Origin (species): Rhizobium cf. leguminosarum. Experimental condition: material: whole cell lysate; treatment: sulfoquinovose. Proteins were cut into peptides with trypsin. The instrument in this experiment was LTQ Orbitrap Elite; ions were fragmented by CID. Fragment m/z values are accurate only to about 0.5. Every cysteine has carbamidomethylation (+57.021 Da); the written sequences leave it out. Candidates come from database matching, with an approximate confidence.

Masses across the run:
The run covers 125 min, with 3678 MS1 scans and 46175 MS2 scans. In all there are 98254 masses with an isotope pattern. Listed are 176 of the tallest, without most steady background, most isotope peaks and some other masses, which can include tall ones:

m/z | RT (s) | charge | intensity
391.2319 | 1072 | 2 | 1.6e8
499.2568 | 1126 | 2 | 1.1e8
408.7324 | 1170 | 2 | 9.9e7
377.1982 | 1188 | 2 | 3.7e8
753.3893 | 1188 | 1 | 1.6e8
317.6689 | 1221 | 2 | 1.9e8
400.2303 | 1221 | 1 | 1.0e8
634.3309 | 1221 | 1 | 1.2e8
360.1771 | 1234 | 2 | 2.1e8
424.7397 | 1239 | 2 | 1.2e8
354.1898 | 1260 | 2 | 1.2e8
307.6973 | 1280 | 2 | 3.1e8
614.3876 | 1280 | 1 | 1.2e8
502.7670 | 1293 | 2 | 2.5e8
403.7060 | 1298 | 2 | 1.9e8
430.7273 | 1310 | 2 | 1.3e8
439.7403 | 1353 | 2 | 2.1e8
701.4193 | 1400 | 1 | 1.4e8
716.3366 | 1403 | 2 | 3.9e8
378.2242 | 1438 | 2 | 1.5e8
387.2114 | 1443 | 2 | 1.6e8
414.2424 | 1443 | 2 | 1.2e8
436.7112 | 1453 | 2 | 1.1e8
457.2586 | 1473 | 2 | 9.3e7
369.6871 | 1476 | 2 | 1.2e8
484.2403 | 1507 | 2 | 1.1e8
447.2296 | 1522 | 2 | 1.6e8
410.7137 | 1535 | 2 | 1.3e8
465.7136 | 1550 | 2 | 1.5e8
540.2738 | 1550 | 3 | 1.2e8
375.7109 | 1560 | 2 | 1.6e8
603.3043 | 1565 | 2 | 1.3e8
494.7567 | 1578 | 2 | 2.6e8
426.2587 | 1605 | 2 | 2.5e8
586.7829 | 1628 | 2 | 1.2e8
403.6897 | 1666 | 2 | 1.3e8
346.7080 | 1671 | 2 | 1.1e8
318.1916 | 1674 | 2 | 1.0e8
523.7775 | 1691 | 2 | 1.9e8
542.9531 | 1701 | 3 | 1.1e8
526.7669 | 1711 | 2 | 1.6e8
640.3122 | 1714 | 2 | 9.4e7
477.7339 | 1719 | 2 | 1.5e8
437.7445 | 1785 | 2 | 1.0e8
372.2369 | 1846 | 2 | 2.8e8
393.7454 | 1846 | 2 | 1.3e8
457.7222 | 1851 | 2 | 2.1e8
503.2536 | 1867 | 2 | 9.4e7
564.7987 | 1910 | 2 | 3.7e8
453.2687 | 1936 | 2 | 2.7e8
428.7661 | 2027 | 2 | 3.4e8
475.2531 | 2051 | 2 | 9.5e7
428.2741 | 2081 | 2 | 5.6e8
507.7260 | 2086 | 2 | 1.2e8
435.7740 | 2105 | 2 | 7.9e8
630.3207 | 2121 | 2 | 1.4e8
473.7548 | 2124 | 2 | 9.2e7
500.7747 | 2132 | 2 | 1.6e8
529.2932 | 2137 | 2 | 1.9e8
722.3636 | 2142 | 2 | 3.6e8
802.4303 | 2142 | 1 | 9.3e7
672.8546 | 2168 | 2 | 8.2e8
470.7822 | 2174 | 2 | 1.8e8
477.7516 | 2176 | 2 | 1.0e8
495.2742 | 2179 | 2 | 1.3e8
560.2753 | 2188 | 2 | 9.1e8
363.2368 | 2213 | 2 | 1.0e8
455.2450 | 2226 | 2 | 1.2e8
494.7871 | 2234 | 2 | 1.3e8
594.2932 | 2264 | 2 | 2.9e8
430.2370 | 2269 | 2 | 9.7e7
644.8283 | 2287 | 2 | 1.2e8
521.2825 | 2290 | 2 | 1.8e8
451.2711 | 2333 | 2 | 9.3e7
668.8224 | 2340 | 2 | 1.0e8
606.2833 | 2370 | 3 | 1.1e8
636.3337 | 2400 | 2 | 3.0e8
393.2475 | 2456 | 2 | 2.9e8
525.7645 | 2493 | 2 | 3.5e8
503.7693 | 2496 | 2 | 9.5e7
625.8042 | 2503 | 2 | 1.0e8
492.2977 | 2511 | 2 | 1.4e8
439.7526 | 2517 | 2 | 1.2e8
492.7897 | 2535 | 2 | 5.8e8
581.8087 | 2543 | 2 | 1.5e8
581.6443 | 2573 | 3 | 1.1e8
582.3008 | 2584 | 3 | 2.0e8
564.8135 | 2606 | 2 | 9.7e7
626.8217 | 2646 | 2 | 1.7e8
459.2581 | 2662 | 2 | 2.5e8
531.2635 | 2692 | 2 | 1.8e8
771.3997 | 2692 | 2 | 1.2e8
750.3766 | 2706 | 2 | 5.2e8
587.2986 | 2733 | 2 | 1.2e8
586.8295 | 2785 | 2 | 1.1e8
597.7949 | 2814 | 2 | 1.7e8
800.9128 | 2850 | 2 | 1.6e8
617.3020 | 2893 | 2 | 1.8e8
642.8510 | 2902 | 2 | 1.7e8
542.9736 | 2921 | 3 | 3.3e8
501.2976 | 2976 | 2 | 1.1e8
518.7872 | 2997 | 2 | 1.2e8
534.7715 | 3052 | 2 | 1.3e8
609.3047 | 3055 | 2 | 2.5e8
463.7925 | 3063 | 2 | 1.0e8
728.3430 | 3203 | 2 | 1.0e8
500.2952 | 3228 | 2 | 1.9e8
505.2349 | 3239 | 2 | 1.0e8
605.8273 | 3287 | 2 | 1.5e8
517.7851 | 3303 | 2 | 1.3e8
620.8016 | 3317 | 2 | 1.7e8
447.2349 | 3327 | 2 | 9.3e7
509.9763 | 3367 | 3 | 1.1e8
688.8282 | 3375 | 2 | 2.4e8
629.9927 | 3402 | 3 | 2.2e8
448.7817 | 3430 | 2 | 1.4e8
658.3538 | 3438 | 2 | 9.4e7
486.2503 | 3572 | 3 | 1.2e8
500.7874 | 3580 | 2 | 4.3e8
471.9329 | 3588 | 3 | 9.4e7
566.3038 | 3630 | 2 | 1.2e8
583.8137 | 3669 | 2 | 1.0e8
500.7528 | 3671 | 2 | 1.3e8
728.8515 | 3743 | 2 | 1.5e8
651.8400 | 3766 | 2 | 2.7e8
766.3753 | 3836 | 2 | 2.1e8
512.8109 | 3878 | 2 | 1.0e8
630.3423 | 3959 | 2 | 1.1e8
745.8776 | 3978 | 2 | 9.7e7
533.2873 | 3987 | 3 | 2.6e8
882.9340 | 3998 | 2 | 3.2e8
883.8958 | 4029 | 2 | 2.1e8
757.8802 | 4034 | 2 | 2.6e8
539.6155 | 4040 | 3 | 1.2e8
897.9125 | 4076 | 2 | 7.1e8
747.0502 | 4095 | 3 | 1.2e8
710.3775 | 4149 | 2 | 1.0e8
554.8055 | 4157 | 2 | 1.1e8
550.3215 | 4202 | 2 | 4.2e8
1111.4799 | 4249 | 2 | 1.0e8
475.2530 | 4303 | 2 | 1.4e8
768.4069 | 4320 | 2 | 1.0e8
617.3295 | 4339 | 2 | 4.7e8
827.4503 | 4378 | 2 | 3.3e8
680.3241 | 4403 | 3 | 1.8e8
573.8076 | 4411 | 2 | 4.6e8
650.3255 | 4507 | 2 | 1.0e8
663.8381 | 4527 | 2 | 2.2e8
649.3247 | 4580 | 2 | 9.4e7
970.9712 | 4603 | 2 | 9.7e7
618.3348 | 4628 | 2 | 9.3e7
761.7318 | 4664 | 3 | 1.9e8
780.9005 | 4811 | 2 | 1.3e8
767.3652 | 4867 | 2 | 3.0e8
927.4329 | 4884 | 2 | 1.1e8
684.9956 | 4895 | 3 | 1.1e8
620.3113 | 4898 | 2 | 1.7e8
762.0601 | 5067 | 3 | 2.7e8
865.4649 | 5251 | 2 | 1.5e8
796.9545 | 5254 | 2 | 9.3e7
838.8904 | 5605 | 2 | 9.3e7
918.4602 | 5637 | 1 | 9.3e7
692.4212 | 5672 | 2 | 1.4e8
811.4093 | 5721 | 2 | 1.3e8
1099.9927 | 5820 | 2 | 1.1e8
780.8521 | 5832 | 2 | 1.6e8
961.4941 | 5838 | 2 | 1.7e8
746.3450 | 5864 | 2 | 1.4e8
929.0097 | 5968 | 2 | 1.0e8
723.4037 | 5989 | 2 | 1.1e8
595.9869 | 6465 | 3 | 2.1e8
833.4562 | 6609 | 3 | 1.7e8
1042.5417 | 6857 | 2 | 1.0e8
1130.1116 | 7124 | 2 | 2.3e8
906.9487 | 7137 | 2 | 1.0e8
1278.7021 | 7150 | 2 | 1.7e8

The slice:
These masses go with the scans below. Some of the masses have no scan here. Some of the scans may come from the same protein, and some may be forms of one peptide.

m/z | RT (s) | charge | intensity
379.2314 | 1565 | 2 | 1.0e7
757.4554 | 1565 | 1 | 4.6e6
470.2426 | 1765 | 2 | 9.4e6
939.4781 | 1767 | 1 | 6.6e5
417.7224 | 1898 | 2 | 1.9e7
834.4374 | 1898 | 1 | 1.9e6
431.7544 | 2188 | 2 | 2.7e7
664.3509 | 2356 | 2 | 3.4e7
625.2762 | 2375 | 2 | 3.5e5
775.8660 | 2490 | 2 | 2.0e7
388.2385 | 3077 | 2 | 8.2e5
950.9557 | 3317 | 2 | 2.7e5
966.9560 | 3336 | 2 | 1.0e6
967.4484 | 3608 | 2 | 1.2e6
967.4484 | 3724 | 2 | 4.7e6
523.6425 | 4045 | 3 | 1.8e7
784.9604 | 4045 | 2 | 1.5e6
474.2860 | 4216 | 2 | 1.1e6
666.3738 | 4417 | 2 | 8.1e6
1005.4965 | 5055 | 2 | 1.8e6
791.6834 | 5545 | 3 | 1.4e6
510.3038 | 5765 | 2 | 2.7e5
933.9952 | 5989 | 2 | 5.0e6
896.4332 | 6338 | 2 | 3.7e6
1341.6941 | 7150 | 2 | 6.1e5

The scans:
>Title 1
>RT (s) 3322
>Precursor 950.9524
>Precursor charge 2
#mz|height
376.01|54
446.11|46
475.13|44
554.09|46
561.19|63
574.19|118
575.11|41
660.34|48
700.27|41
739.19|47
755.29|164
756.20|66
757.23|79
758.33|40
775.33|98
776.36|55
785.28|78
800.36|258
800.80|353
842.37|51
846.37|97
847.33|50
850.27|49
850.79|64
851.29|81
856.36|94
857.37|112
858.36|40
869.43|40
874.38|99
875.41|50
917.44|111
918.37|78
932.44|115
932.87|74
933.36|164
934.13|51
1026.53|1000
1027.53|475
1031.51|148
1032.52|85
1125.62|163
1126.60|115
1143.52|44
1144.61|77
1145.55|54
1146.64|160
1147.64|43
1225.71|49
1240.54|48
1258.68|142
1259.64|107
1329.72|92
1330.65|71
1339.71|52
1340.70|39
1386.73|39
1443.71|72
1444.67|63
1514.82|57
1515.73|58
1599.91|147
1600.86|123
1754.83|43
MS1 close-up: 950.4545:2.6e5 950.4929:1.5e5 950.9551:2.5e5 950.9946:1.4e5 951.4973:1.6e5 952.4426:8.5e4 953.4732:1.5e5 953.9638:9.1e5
Shortlist: no reliable match

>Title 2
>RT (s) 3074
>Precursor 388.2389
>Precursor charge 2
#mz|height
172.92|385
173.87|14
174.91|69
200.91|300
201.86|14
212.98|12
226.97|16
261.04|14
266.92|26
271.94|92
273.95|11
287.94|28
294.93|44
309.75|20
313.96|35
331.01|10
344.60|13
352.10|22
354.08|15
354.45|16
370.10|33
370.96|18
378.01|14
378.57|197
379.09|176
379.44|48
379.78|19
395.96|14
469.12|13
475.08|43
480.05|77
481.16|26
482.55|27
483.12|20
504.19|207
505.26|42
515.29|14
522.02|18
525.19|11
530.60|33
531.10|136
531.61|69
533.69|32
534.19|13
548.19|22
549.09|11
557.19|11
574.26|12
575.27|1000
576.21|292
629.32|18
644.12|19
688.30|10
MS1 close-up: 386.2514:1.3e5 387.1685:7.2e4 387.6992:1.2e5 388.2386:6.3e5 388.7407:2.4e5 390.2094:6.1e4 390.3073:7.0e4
Shortlist: none found

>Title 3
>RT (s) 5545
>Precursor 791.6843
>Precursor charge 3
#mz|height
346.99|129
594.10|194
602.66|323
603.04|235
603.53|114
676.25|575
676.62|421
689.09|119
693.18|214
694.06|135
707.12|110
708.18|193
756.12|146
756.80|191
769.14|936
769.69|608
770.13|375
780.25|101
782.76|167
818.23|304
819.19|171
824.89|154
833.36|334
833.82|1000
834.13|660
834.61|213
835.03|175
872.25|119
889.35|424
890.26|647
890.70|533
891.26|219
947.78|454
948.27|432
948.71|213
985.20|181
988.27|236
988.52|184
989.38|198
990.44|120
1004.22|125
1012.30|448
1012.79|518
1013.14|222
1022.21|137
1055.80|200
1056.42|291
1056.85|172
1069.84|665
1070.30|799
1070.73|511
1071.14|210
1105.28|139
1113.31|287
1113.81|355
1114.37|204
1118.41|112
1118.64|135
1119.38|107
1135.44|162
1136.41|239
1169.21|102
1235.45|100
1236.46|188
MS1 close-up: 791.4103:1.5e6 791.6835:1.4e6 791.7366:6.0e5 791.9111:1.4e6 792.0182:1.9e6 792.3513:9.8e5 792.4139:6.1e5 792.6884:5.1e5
Shortlist:
1. FSDEDLEWFGLQGDHDALAAH (prob. 0.99)
From: Carbohydrate kinase (GR204_32620, A0A6P0BFR2, Rhizobium leguminosarum)
Fragment assignments: y12^2 (602.66), y13^2 (676.25), b6 (707.12), y14^2 (769.14), y15^2 (833.82), b15^2 (889.35), y16^2 (890.26), y17^2 (947.78), y18^2 (1012.79), y19^2 (1070.30), y20^2 (1113.81)

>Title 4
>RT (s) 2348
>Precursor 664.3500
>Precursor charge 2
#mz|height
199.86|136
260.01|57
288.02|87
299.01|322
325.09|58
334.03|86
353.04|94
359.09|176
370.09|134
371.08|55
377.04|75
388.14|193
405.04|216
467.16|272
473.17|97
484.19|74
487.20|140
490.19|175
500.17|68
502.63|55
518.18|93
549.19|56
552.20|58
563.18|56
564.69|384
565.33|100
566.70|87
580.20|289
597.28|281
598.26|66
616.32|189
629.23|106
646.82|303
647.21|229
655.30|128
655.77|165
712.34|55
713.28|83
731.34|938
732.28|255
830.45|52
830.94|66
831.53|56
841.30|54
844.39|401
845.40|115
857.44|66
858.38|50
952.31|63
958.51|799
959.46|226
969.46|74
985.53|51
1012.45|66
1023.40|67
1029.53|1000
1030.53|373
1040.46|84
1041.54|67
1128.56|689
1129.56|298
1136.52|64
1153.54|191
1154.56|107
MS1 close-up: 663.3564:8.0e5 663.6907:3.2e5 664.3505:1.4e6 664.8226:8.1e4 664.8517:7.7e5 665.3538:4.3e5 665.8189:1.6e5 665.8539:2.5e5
Shortlist:
1. AQVANLDEQALR (prob. 0.99)
From: Carbohydrate kinase (GR204_32620, A0A6P0BFR2, Rhizobium leguminosarum)
Fragment assignments: y2 (288.02), b3 (299.01), b4-NH3 (353.04), y3 (359.09), b4 (370.09), b5-NH3 (467.16), b5 (484.19), y4 (487.20), y10^2 (564.69), b6-NH3 (580.20), b6 (597.28), y5 (616.32), prec-H2O^2 (655.30), b7 (712.34), y6-H2O (713.28), y6 (731.34), y6 isotope (732.28), b8 (841.30), y7 (844.39), y7 isotope (845.40), b9-NH3 (952.31), y8 (958.51), y8 isotope (959.46), b9 (969.46), b10-NH3 (1023.40), y9 (1029.53), y9 isotope (1030.53), b10 (1040.46), b10 isotope (1041.54), y10 (1128.56), y10 isotope (1129.56), b11-NH3 (1136.52), b11 (1153.54), b11 isotope (1154.56)

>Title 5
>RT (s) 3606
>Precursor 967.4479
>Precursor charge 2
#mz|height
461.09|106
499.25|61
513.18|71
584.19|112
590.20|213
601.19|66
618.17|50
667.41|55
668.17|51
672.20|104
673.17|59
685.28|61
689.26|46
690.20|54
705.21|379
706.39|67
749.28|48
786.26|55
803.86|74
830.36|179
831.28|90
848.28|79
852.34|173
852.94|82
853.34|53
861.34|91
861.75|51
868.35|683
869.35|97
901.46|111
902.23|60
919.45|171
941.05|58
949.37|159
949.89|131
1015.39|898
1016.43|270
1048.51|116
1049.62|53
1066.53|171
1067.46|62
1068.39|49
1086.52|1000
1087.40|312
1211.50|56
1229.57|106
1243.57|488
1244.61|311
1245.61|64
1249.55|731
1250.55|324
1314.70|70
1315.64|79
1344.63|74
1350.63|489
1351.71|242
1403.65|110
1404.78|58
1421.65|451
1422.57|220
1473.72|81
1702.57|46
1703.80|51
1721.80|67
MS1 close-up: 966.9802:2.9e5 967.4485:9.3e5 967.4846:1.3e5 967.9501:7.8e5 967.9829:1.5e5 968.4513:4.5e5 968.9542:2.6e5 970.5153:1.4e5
Shortlist:
1. LVN[+0.9840]GQATYAFYDEGTAGR (prob. 0.95)
From: Carbohydrate kinase (GR204_32620, A0A6P0BFR2, Rhizobium leguminosarum)
Fragment assignments: y5 (461.09), y9-H2O^2 (499.25), b5 (513.18), b6 (584.19), y6 (590.20), b7-H2O (667.41), b7 (685.28), y7 (705.21), y7 isotope (706.39), y15^2 (803.86), b8-H2O (830.36), b8-H2O isotope (831.28), b8 (848.28), y16-H2O^2 (852.34), y16^2 (861.34), y8 (868.35), y8 isotope (869.35), b9-H2O (901.46), b9 (919.45), y9 (1015.39), y9 isotope (1016.43), b10-H2O (1048.51), b10 (1066.53), b10 isotope (1067.46), y10 (1086.52), y10 isotope (1087.40), b11-H2O (1211.50), b11 (1229.57), y11 (1249.55), y11 isotope (1250.55), b12 (1344.63), y12 (1350.63), y12 isotope (1351.71), y13-H2O (1403.65), y13-H2O isotope (1404.78), y13 (1421.65), y13 isotope (1422.57), b13 (1473.72), y16 (1721.80)

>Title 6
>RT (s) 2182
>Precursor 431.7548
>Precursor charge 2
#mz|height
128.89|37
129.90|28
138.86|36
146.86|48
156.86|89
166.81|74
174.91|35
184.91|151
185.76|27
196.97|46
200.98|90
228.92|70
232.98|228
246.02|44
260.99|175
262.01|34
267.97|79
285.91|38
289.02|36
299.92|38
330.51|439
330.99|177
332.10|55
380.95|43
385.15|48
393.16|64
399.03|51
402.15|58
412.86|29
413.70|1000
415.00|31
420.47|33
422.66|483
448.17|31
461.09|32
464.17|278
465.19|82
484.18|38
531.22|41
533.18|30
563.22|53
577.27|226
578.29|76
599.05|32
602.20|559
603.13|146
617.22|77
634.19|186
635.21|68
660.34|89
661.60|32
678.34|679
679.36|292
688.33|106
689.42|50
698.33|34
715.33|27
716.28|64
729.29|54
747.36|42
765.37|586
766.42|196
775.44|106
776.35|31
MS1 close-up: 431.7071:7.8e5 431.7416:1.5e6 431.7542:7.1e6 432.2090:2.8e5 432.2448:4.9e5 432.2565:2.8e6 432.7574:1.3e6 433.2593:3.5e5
Shortlist:
1. PSTIAFVK (prob. 0.99)
From: Carbohydrate kinase (GR204_32620, A0A6P0BFR2, Rhizobium leguminosarum)
Fragment assignments: a2 (156.86), b2 (184.91), y2 (246.02), b3-H2O (267.97), y3 (393.16), prec-H2O^2 (422.66), y4 (464.17), y4 isotope (465.19), y5 (577.27), y5 isotope (578.29), b6 (617.22), y6-H2O (660.34), y6 (678.34), y6 isotope (679.36), a7 (688.33), b7-H2O (698.33), b7 (716.28), y7-H2O (747.36), y7 (765.37), y7 isotope (766.42)

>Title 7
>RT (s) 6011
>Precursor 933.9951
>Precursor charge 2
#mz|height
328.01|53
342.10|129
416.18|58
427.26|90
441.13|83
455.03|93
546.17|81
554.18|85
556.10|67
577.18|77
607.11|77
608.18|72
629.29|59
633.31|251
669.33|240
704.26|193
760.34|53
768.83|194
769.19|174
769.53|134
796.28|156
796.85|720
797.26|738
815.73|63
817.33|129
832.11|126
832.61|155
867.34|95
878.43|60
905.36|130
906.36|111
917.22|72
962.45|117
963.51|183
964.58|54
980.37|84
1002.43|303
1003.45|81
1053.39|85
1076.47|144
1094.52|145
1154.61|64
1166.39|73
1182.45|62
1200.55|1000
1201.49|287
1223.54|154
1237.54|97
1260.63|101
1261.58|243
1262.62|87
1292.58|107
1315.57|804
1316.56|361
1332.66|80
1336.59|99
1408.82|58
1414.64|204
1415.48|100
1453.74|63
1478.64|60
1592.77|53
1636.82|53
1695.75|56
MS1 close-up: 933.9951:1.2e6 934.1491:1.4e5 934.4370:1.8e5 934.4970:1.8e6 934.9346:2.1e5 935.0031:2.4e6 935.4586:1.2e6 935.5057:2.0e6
Shortlist:
1. GFAPYAGGAIFNTAIALGR (prob. 0.90)
From: Carbohydrate kinase (GR204_32620, A0A6P0BFR2, Rhizobium leguminosarum)
Fragment assignments: y4 (416.18), b6 (607.11), y16^2 (796.85), y17^2 (832.11), b10 (905.36), y9 (962.45), b12 (1166.39), y13 (1260.63)

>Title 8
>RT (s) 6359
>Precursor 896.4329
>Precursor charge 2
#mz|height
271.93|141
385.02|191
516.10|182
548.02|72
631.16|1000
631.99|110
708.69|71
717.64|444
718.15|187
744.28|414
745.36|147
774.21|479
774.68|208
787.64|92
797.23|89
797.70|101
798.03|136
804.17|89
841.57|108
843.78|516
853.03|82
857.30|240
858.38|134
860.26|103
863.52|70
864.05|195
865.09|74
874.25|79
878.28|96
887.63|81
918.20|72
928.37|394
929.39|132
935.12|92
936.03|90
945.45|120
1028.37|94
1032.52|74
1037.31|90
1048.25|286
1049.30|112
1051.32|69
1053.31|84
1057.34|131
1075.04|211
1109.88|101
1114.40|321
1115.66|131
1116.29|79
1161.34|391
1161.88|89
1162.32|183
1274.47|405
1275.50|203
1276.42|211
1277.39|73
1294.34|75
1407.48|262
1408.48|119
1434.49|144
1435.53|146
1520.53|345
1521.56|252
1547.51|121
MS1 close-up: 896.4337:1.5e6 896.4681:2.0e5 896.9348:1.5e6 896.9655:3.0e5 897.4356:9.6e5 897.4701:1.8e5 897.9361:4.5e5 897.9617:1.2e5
Shortlist:
1. MILCCGEALIDMLPR (prob. 0.99)
From: Carbohydrate kinase (GR204_32620, A0A6P0BFR2, Rhizobium leguminosarum)
Fragment assignments: y2 (271.93), y3 (385.02), y4 (516.10), y5 (631.16), y5 isotope (631.99), y12-H2O^2 (708.69), y12^2 (717.64), y6 (744.28), y6 isotope (745.36), y13^2 (774.21), y7 (857.30), y7 isotope (858.38), b7 (864.05), b7 isotope (865.09), b8-NH3 (918.20), y8 (928.37), y8 isotope (929.39), b8 (935.12), b9 (1048.25), b9 isotope (1049.30), y9 (1057.34), y10 (1114.40), b10 (1161.34), y11 (1274.47), y11 isotope (1275.50), b11 (1276.42), b11 isotope (1277.39), b12 (1407.48), b12 isotope (1408.48), y12 (1434.49), y12 isotope (1435.53), b13 (1520.53), b13 isotope (1521.56), y13 (1547.51)

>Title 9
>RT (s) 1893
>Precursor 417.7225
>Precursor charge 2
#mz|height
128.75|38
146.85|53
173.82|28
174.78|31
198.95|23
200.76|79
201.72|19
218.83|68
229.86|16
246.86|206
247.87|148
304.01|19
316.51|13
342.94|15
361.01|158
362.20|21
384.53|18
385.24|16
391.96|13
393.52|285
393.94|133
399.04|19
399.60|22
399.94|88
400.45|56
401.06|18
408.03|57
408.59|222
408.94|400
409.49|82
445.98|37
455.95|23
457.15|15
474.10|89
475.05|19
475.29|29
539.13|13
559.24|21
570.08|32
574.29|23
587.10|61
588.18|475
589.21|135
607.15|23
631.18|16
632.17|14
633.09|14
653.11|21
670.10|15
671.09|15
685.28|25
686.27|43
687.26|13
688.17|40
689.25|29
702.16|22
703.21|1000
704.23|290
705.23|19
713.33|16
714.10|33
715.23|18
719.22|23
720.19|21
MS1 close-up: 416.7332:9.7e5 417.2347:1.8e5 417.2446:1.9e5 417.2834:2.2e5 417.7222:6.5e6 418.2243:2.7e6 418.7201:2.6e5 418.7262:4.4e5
Shortlist:
1. MDNLLTK (prob. 0.99)
From: Carbohydrate kinase (GR204_32620, A0A6P0BFR2, Rhizobium leguminosarum)
Fragment assignments: y1 (146.85), a2 (218.83), b2 (246.86), y3 or b3 (361.01), prec-H2O^2 (408.94), a4 (445.98), y4 or b4 (474.10), b5 (587.10), y5 (588.18), y5 isotope (589.21), y6-H2O (685.28), y6-NH3 (686.27), y6-NH3 isotope (687.26), b6 (688.17), y6 (703.21), y6 isotope (704.23)

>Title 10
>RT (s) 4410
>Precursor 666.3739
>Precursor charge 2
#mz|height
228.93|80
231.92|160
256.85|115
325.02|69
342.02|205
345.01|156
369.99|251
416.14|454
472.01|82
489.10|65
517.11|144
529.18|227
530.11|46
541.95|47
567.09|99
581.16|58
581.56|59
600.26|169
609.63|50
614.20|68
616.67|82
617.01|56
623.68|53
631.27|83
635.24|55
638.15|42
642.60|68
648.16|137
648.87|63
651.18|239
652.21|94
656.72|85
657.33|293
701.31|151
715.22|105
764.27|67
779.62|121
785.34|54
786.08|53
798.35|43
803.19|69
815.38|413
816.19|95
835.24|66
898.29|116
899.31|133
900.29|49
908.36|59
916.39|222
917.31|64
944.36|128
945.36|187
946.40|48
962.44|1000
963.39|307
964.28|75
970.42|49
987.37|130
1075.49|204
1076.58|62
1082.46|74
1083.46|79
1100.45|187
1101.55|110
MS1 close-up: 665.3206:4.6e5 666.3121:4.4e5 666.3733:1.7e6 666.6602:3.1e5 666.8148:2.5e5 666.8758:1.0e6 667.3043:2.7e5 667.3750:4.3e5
Compared with scan 7, the neutral mass is about 535.24 Da lighter. Recurring here: that scan's y4 and y9. Shifted by that mass: that scan's b10 to 369.99 (b5 here), b12 to 631.27 (b7 here).
Shortlist:
1. AGGAIFNTAIALGR (prob. 0.99)
From: Carbohydrate kinase (GR204_32620, A0A6P0BFR2, Rhizobium leguminosarum)
Fragment assignments: a4 (228.93), y2 (231.92), b4 (256.85), a5 (342.02), y3 (345.01), b5 (369.99), y4 (416.14), a6 (489.10), b6 (517.11), y5 (529.18), y5 isotope (530.11), y6 (600.26), b7-NH3 (614.20), b7 (631.27), prec-H2O^2 (657.33), y7 (701.31), b8-NH3 (715.22), b9-H2O (785.34), y8-NH3 (798.35), b9 (803.19), y8 (815.38), y8 isotope (816.19), b10-H2O (898.29), b10-NH3 (899.31), b10-NH3 isotope (900.29), b10 (916.39), b10 isotope (917.31), y9-H2O (944.36), y9-NH3 (945.36), y9-NH3 isotope (946.40), y9 (962.44), y9 isotope (963.39), b11-NH3 (970.42), b11 (987.37), y10 (1075.49), y10 isotope (1076.58), b12-H2O (1082.46), b12-NH3 (1083.46), b12 (1100.45), b12 isotope (1101.55)

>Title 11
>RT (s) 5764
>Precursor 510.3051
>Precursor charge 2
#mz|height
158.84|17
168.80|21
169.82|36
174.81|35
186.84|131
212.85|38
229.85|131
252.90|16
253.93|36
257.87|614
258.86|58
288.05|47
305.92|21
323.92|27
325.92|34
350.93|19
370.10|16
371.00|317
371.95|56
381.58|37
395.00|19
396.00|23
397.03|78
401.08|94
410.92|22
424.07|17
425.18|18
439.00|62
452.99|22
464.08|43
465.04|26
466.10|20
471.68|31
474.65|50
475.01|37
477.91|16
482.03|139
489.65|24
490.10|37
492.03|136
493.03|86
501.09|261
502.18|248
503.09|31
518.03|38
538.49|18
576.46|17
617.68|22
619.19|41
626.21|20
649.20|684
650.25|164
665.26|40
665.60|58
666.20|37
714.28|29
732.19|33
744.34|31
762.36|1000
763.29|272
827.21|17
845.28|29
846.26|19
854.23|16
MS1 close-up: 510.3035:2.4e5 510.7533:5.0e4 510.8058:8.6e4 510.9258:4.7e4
Shortlist:
1. AWLFTILR (prob. 0.99)
From: RNA polymerase sigma factor (rpoZ, Q9AE28, Rhizobium leguminosarum)
Fragment assignments: y1 (174.81), a2 (229.85), b2 (257.87), y2 (288.05), b3 (371.00), b3 isotope (371.95), y6^2 (381.58), y3 (401.08), y7^2 (474.65), a4 (490.10), prec-H2O^2 (501.09), y4 (502.18), y4 isotope (503.09), b4 (518.03), b5 (619.19), y5 (649.20), y5 isotope (650.25), b6-H2O (714.28), b6 (732.19), y6-H2O (744.34), y6 (762.36), y6 isotope (763.29), b7 (845.28), b7 isotope (846.26)

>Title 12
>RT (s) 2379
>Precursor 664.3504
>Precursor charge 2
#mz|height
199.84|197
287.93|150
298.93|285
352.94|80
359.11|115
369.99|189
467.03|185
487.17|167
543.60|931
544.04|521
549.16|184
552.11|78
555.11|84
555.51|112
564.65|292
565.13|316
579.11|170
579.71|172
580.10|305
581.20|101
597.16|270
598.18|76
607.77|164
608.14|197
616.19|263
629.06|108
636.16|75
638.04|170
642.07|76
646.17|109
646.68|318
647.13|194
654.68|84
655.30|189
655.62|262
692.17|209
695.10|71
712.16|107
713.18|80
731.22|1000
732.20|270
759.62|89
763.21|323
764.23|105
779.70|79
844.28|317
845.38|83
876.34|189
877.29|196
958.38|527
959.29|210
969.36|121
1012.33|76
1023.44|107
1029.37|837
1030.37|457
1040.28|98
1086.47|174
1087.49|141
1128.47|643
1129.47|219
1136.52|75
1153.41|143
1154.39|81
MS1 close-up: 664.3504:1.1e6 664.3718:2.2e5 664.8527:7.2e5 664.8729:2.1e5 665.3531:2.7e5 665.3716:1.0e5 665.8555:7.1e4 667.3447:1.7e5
Same precursor as scan 4. Shared peaks include scan 4's y4, y5, y6, y7, y8, y9, y10 and y10^2.
Shortlist:
1. AQVANLDEQALR (prob. 0.99)
From: Carbohydrate kinase (GR204_32620, A0A6P0BFR2, Rhizobium leguminosarum)
Fragment assignments: b2 (199.84), y2 (287.93), b3 (298.93), b4-NH3 (352.94), y3 (359.11), b4 (369.99), b5-NH3 (467.03), y4 (487.17), y10^2 (565.13), b6-H2O (579.11), b6 (597.16), y5 (616.19), prec-H2O^2 (655.30), b7-NH3 (695.10), b7 (712.16), y6 (731.22), y6 isotope (732.20), y7 (844.28), y7 isotope (845.38), y8 (958.38), y8 isotope (959.29), b9 (969.36), y9 (1029.37), y9 isotope (1030.37), b10 (1040.28), y10 (1128.47), y10 isotope (1129.47), b11-NH3 (1136.52), b11 (1153.41), b11 isotope (1154.39)

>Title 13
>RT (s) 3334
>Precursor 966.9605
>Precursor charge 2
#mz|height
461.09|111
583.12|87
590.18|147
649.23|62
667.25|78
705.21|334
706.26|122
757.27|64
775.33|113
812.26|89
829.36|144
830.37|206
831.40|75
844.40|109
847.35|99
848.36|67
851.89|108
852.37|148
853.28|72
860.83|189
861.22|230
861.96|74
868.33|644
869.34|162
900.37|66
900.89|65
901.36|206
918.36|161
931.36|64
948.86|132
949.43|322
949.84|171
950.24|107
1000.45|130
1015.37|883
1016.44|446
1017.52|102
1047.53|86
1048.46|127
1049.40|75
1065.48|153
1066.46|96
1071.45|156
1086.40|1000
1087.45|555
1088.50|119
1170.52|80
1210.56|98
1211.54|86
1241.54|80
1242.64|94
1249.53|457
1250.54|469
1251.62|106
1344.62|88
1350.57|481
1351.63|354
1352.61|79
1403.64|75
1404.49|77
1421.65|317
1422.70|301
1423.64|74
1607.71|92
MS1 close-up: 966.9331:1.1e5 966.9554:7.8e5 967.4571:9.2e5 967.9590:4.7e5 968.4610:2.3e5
Against scan 5, the neutral mass is about 0.97 Da lighter. Recurring here: scan 5's y6, y7, y8, y9, y10, y11, y12 and y13.
Shortlist:
1. LVNGQATYAFYDEGTAGR (prob. 0.99)
From: Carbohydrate kinase (GR204_32620, A0A6P0BFR2, Rhizobium leguminosarum)
Fragment assignments: y5 (461.09), b6 (583.12), y6 (590.18), b7-NH3 (667.25), y7 (705.21), y7 isotope (706.26), y14^2 (775.33), b8-H2O (829.36), b8-NH3 (830.37), b8-NH3 isotope (831.40), b8 (847.35), b8 isotope (848.36), y16^2 (860.83), y8 (868.33), y8 isotope (869.34), b9-H2O (900.37), b9-NH3 (901.36), b9 (918.36), y9 (1015.37), y9 isotope (1016.44), b10-H2O (1047.53), b10-NH3 (1048.46), b10-NH3 isotope (1049.40), b10 (1065.48), b10 isotope (1066.46), y10 (1086.40), y10 isotope (1087.45), b11-H2O (1210.56), y11 (1249.53), y12 (1350.57), y12 isotope (1351.63), y13-H2O (1403.64), y13-NH3 (1404.49), y13 (1421.65), y13 isotope (1422.70)

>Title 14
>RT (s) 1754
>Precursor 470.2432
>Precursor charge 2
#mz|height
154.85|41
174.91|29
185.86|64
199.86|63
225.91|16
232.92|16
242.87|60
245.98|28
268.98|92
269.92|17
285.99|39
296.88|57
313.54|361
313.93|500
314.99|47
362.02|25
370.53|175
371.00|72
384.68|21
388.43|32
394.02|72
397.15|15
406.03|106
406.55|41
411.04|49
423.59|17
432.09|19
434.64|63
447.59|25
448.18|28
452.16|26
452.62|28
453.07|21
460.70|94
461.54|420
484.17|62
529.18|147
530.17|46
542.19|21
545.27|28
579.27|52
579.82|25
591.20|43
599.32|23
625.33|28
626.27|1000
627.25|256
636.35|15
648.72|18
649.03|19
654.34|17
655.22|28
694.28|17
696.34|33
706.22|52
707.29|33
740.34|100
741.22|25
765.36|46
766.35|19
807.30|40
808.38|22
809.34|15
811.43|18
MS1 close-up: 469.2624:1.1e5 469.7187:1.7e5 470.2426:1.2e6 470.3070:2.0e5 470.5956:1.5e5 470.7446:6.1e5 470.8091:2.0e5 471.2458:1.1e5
Shortlist:
1. AGANPPWAR (prob. 0.99)
From: Carbohydrate kinase (GR204_32620, A0A6P0BFR2, Rhizobium leguminosarum)
Fragment assignments: y1 (174.91), b3 (199.86), y2 (245.98), y5^2 (313.54), y6^2 (370.53), b5-NH3 (394.02), y7^2 (406.03), b5 (411.04), prec-H2O^2 (461.54), y4 (529.18), y4 isotope (530.17), y5 (626.27), y5 isotope (627.25), b7 (694.28), y6 (740.34), y6 isotope (741.22), b8 (765.36), b8 isotope (766.35)

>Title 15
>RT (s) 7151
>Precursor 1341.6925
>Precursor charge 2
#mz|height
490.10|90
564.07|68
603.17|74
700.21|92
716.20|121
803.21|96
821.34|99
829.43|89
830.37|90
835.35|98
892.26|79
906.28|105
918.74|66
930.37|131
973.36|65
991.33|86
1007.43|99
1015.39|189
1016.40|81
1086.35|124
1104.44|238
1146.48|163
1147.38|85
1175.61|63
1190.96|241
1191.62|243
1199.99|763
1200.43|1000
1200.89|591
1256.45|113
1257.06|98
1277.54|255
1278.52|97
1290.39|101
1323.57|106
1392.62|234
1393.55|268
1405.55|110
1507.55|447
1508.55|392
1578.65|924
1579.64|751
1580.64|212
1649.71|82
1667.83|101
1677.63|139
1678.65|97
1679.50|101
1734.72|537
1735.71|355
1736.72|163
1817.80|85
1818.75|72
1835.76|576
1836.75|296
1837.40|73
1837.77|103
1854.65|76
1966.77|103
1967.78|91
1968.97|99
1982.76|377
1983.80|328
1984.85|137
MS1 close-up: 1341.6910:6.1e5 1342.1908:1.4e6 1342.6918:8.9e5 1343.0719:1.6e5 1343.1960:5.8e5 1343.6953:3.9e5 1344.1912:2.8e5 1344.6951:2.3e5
Shortlist:
1. LGIPTGFFTGIADDMMGEILLETLK (prob. 0.99)
From: a variant or close relative of Carbohydrate kinase (GR204_32620, A0A6P0BFR2, Rhizobium leguminosarum)
Fragment assignments: y4 (490.10), y5 (603.17), y6 (716.20), y7 (829.43), a9 (906.28), b10-H2O (973.36), b10 (991.33), y9 (1015.39), y9 isotope (1016.40), b11-H2O (1086.35), b11 (1104.44), y10 (1146.48), y10 isotope (1147.38), b12 (1175.61), y22-H2O^2 (1190.96), y22^2 (1200.43), y23^2 (1256.45), y11 (1277.54), y11 isotope (1278.52), b13 (1290.39), y12 (1392.62), b14 (1405.55), y13 (1507.55), y13 isotope (1508.55), y14 (1578.65), y14 isotope (1579.64), b16-H2O (1649.71), b18-H2O (1835.76), b18-H2O isotope (1836.75), b19 (1966.77), b19 isotope (1967.78)

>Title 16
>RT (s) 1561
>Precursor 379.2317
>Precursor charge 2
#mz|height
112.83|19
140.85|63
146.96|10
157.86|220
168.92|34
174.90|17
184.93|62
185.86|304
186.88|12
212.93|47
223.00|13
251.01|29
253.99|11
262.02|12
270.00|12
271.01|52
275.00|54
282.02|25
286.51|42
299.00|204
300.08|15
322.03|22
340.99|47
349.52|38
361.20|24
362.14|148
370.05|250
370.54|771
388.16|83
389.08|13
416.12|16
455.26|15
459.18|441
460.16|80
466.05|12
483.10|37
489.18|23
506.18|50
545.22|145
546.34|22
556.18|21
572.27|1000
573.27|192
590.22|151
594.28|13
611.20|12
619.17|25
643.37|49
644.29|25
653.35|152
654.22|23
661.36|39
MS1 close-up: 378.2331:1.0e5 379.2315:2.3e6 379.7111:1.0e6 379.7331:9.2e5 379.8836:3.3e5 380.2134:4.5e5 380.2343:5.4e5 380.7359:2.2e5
Shortlist:
1. NALALGAK (prob. 0.99)
From: Carbohydrate kinase (GR204_32620, A0A6P0BFR2, Rhizobium leguminosarum)
Fragment assignments: a2 (157.86), b2-NH3 (168.92), b2 (185.86), a3 (271.01), y3 (275.00), b3-NH3 (282.02), b3 (299.00), prec-H2O^2 (370.54), y4 (388.16), y4 isotope (389.08), y5 (459.18), y5 isotope (460.16), b5 (483.10), y6 (572.27), y6 isotope (573.27), y7 (643.37), y7 isotope (644.29)

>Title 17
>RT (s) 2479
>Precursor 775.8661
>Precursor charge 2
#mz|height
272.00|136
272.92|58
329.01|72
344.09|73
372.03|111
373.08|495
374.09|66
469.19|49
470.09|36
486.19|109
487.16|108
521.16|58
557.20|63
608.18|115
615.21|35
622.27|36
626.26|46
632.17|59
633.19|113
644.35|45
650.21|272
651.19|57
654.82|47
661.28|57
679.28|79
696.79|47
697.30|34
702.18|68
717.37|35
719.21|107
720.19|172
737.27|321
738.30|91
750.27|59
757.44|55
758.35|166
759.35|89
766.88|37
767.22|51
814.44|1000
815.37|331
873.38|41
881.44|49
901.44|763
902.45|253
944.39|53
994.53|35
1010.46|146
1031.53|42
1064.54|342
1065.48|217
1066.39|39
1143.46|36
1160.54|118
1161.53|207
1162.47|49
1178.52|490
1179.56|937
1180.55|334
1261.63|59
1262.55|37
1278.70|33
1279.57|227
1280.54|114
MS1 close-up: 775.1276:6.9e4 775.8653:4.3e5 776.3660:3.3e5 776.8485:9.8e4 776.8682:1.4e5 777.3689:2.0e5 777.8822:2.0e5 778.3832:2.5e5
Shortlist:
1. ASNVDYSPCAITPR (prob. 0.99)
From: Carbohydrate kinase (GR204_32620, A0A6P0BFR2, Rhizobium leguminosarum)
Fragment assignments: y2 (272.00), a4 (344.09), b4 (372.03), y3 (373.08), y3 isotope (374.09), b5-H2O (469.19), y4 (486.19), b5 (487.16), y5 (557.20), a6 (622.27), b6-H2O (632.17), b6-NH3 (633.19), b6 (650.21), b6 isotope (651.19), y12^2 (696.79), y6 (717.37), b7-H2O (719.21), b7-NH3 (720.19), b7 (737.27), b7 isotope (738.30), prec-H2O^2 (766.88), y7 (814.44), y7 isotope (815.37), y8 (901.44), y8 isotope (902.45), y9 (1064.54), b11-H2O (1160.54), y10-H2O or b11-NH3 (1161.53), b11 (1178.52), y10 (1179.56), y10 isotope (1180.55), y11 (1278.70), b12 (1279.57), b12 isotope (1280.54)

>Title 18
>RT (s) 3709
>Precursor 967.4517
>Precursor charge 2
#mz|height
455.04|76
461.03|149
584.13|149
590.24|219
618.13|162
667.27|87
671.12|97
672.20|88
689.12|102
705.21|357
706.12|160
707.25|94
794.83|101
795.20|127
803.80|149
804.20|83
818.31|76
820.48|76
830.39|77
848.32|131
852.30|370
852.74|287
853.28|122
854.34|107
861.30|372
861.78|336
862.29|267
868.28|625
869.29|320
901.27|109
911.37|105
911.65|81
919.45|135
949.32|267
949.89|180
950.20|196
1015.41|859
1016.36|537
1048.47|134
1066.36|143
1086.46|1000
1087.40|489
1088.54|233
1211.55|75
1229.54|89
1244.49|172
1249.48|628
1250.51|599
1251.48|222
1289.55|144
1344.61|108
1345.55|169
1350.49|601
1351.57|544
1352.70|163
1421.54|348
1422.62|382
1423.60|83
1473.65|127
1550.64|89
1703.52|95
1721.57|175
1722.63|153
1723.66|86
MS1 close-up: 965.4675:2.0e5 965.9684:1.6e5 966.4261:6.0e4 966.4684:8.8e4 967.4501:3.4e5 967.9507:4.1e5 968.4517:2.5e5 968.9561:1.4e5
The same precursor as scan 5, but 2 min later. Shared peaks include that scan's y9, y10, y11, y12, y13, y15^2, y16 and y16^2.
Shortlist:
1. LVN[+0.9840]GQATYAFYDEGTAGR (prob. 0.90)
2. LVNGQ[+0.9840]ATYAFYDEGTAGR (prob. 0.10)
The fragments leave the site open.
From: Carbohydrate kinase (GR204_32620, A0A6P0BFR2, Rhizobium leguminosarum)
Fragment assignments for the leading candidate: y5 (461.03), b6 (584.13), y6 (590.24), b7-H2O (667.27), y7 (705.21), y7 isotope (706.12), y15^2 (803.80), a8 (820.48), b8-H2O (830.39), b8 (848.32), y16^2 (861.30), y8 (868.28), y8 isotope (869.29), b9-H2O (901.27), y17^2 (911.37), b9 (919.45), y9 (1015.41), y9 isotope (1016.36), b10-H2O (1048.47), b10 (1066.36), y10 (1086.46), y10 isotope (1087.40), b11-H2O (1211.55), b11 (1229.54), y11 (1249.48), y11 isotope (1250.51), b12 (1344.61), y12 (1350.49), y12 isotope (1351.57), y13 (1421.54), y13 isotope (1422.62), b13 (1473.65), y16 (1721.57), y16 isotope (1722.63)

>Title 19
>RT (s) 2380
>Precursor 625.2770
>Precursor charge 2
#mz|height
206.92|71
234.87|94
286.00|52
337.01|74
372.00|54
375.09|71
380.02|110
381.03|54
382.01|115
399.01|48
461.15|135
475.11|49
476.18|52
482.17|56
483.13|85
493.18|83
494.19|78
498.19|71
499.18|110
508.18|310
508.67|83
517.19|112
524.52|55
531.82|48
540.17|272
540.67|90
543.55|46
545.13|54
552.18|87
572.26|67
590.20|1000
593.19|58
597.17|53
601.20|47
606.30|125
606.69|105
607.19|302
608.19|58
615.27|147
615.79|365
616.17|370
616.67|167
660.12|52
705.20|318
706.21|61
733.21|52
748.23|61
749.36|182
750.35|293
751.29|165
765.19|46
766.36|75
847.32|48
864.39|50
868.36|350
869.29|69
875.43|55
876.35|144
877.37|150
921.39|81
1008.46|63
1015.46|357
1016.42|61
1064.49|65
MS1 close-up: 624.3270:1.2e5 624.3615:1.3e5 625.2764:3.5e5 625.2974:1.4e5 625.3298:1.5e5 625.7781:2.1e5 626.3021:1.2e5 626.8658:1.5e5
Against scan 13, the neutral mass is about 683.37 Da lighter. The peaks in common include that scan's y5, y6, y7, y8 and y9. Shifted by that mass: scan 13's b9 to 234.87 (b2 here), b10 to 382.01 (b3 here).
Shortlist:
1. YAFYDEGTAGR (prob. 0.99)
From: Carbohydrate kinase (GR204_32620, A0A6P0BFR2, Rhizobium leguminosarum)
Fragment assignments: a2 (206.92), b2 (234.87), y3-NH3 (286.00), b3 (382.01), y5 (461.15), y9-H2O^2 (499.18), y9^2 (508.18), a4 (517.19), b4 (545.13), y6-H2O (572.26), y6 (590.20), prec-H2O^2 (616.17), b5 (660.12), y7 (705.20), y7 isotope (706.21), y8 (868.36), y8 isotope (869.29), y9 (1015.46), y9 isotope (1016.42)

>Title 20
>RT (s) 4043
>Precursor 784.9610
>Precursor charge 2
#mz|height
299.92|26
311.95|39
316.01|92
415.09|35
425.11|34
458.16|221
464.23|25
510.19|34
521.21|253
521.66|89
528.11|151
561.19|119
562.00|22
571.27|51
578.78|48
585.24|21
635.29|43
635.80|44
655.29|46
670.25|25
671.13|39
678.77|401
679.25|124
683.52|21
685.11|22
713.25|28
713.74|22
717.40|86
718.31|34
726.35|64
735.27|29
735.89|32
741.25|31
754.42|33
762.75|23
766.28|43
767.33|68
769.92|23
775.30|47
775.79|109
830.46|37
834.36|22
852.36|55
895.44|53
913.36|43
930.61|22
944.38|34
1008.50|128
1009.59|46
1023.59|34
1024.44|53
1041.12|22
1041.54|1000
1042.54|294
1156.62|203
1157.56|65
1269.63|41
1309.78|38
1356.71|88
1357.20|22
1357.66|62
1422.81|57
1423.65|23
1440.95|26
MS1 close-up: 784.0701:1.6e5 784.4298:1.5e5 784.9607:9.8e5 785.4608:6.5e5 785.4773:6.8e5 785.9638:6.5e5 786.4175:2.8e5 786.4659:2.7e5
Shortlist:
1. VISLDPNIRPGFIK (prob. 0.99)
From: Carbohydrate kinase (GR204_32620, A0A6P0BFR2, Rhizobium leguminosarum)
Fragment assignments: y4 (464.23), b5-H2O (510.19), y9^2 (521.21), b5 (528.11), y5 (561.19), y5 isotope (562.00), y10^2 (578.78), y11^2 (635.29), y12^2 (678.77), y6 (717.40), y6 isotope (718.31), prec-H2O^2 (775.79), y7 (830.46), b8-H2O (834.36), b8 (852.36), b9 (1008.50), b9 isotope (1009.59), y9-NH3 (1024.44), y9 (1041.54), y9 isotope (1042.54), y10 (1156.62), y10 isotope (1157.56), y11 (1269.63), b12 (1309.78), y12 (1356.71), b13 (1422.81), b13 isotope (1423.65)

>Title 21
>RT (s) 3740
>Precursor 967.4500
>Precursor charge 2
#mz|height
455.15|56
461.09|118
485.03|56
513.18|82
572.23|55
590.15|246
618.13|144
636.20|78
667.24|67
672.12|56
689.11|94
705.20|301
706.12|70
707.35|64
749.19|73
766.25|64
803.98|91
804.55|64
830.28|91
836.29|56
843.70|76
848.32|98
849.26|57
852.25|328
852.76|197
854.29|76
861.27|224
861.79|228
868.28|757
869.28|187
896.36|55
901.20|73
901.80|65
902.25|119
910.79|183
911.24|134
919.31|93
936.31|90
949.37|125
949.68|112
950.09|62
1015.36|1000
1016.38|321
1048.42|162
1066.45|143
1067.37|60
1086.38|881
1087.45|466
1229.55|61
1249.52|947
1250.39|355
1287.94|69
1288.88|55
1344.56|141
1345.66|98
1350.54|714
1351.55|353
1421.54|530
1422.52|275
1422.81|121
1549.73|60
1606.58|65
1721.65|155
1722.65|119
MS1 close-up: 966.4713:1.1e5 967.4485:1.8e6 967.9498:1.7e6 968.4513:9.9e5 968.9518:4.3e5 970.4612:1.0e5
The same precursor as scan 18. The peaks in common include scan 18's y9, y10, y11, y12, y13, y15^2, y16 and y16^2.
Shortlist:
1. LVN[+0.9840]GQATYAFYDEGTAGR (prob. 0.98)
From: Carbohydrate kinase (GR204_32620, A0A6P0BFR2, Rhizobium leguminosarum)
Fragment assignments: y5 (461.09), b5 (513.18), y6-H2O (572.23), y6 (590.15), b7-H2O (667.24), y7 (705.20), y7 isotope (706.12), y14-H2O^2 (766.25), y15^2 (803.98), b8-H2O (830.28), b8 (848.32), b8 isotope (849.26), y16-H2O^2 (852.25), y16^2 (861.79), y8 (868.28), y8 isotope (869.28), y17-H2O^2 (901.80), y17^2 (910.79), b9 (919.31), y9 (1015.36), y9 isotope (1016.38), b10-H2O (1048.42), b10 (1066.45), b10 isotope (1067.37), y10 (1086.38), y10 isotope (1087.45), b11 (1229.55), y11 (1249.52), y11 isotope (1250.39), b12 (1344.56), b12 isotope (1345.66), y12 (1350.54), y12 isotope (1351.55), y13 (1421.54), y13 isotope (1422.52), y14 (1549.73), y15 (1606.58), y16 (1721.65), y16 isotope (1722.65)

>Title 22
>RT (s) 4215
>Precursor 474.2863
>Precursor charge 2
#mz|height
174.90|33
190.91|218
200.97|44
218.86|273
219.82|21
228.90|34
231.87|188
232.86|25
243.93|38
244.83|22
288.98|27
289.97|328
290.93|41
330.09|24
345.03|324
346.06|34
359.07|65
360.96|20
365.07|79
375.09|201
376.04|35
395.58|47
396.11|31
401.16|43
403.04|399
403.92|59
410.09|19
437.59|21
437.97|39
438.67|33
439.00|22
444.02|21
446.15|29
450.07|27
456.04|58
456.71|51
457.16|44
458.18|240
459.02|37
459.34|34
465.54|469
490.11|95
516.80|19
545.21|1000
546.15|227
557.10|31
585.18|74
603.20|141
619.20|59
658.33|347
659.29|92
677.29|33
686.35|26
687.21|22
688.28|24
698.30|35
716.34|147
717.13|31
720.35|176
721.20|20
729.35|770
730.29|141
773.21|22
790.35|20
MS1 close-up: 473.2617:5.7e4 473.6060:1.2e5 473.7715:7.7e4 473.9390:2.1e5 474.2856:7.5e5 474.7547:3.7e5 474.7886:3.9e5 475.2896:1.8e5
Shortlist:
1. AFAISLIGR (prob. 0.99)
From: RNA polymerase sigma factor (rpoZ, Q9AE28, Rhizobium leguminosarum)
Fragment assignments: y1 (174.90), a2 (190.91), b2-H2O (200.97), b2 (218.86), y2 (231.87), b3 (289.97), y3 (345.03), a4 (375.09), b4 (403.04), b4 isotope (403.92), y4 (458.18), y4 isotope (459.02), prec-H2O^2 (465.54), b5 (490.11), y5 (545.21), y5 isotope (546.15), b6-H2O (585.18), b6 (603.20), y6 (658.33), y6 isotope (659.29), a7 (688.28), b7-H2O (698.30), b7 (716.34), y7 (729.35), y7 isotope (730.29)

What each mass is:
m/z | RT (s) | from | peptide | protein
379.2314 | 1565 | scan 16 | NALALGAK | Carbohydrate kinase (A0A6P0BFR2)
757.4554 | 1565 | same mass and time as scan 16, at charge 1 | NALALGAK | Carbohydrate kinase (A0A6P0BFR2)
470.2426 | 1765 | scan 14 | AGANPPWAR | Carbohydrate kinase (A0A6P0BFR2)
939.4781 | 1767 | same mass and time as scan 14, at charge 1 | AGANPPWAR | Carbohydrate kinase (A0A6P0BFR2)
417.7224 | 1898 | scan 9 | MDNLLTK | Carbohydrate kinase (A0A6P0BFR2)
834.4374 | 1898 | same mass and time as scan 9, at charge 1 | MDNLLTK | Carbohydrate kinase (A0A6P0BFR2)
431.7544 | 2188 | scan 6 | PSTIAFVK | Carbohydrate kinase (A0A6P0BFR2)
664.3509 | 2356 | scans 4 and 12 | AQVANLDEQALR | Carbohydrate kinase (A0A6P0BFR2)
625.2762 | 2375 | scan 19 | YAFYDEGTAGR | Carbohydrate kinase (A0A6P0BFR2)
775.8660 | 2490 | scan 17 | ASNVDYSPCAITPR | Carbohydrate kinase (A0A6P0BFR2)
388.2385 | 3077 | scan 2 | not assigned | -
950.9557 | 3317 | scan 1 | not assigned | -
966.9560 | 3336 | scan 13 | LVNGQATYAFYDEGTAGR | Carbohydrate kinase (A0A6P0BFR2)
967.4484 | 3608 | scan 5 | LVN[+0.9840]GQATYAFYDEGTAGR | Carbohydrate kinase (A0A6P0BFR2)
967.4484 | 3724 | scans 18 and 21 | LVN[+0.9840]GQATYAFYDEGTAGR | Carbohydrate kinase (A0A6P0BFR2)
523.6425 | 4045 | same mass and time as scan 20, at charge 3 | VISLDPNIRPGFIK | Carbohydrate kinase (A0A6P0BFR2)
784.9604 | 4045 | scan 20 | VISLDPNIRPGFIK | Carbohydrate kinase (A0A6P0BFR2)
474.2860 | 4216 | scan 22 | AFAISLIGR | rpoZ
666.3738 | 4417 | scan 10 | AGGAIFNTAIALGR | Carbohydrate kinase (A0A6P0BFR2)
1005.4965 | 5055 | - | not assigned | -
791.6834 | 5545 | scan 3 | FSDEDLEWFGLQGDHDALAAH | Carbohydrate kinase (A0A6P0BFR2)
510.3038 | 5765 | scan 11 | AWLFTILR | rpoZ
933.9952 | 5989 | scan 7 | GFAPYAGGAIFNTAIALGR | Carbohydrate kinase (A0A6P0BFR2)
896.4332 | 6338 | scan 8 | MILCCGEALIDMLPR | Carbohydrate kinase (A0A6P0BFR2)
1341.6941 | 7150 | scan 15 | LGIPTGFFTGIADDMMGEILLETLK | a variant or close relative of Carbohydrate kinase (A0A6P0BFR2)

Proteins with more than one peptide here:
- Scans 3, 4, 5, 6, 7, 8, 9, 10, 12, 13, 14, 15, 16, 17, 18, 19, 20 and 21: 14 peptides of Carbohydrate kinase (GR204_32620, A0A6P0BFR2, Rhizobium leguminosarum) or of its close relatives.
- Scans 11 and 22: 2 peptides of RNA polymerase sigma factor (rpoZ, Q9AE28, Rhizobium leguminosarum). These scans cover residues 22-30 and 60-67 of its 185 residues.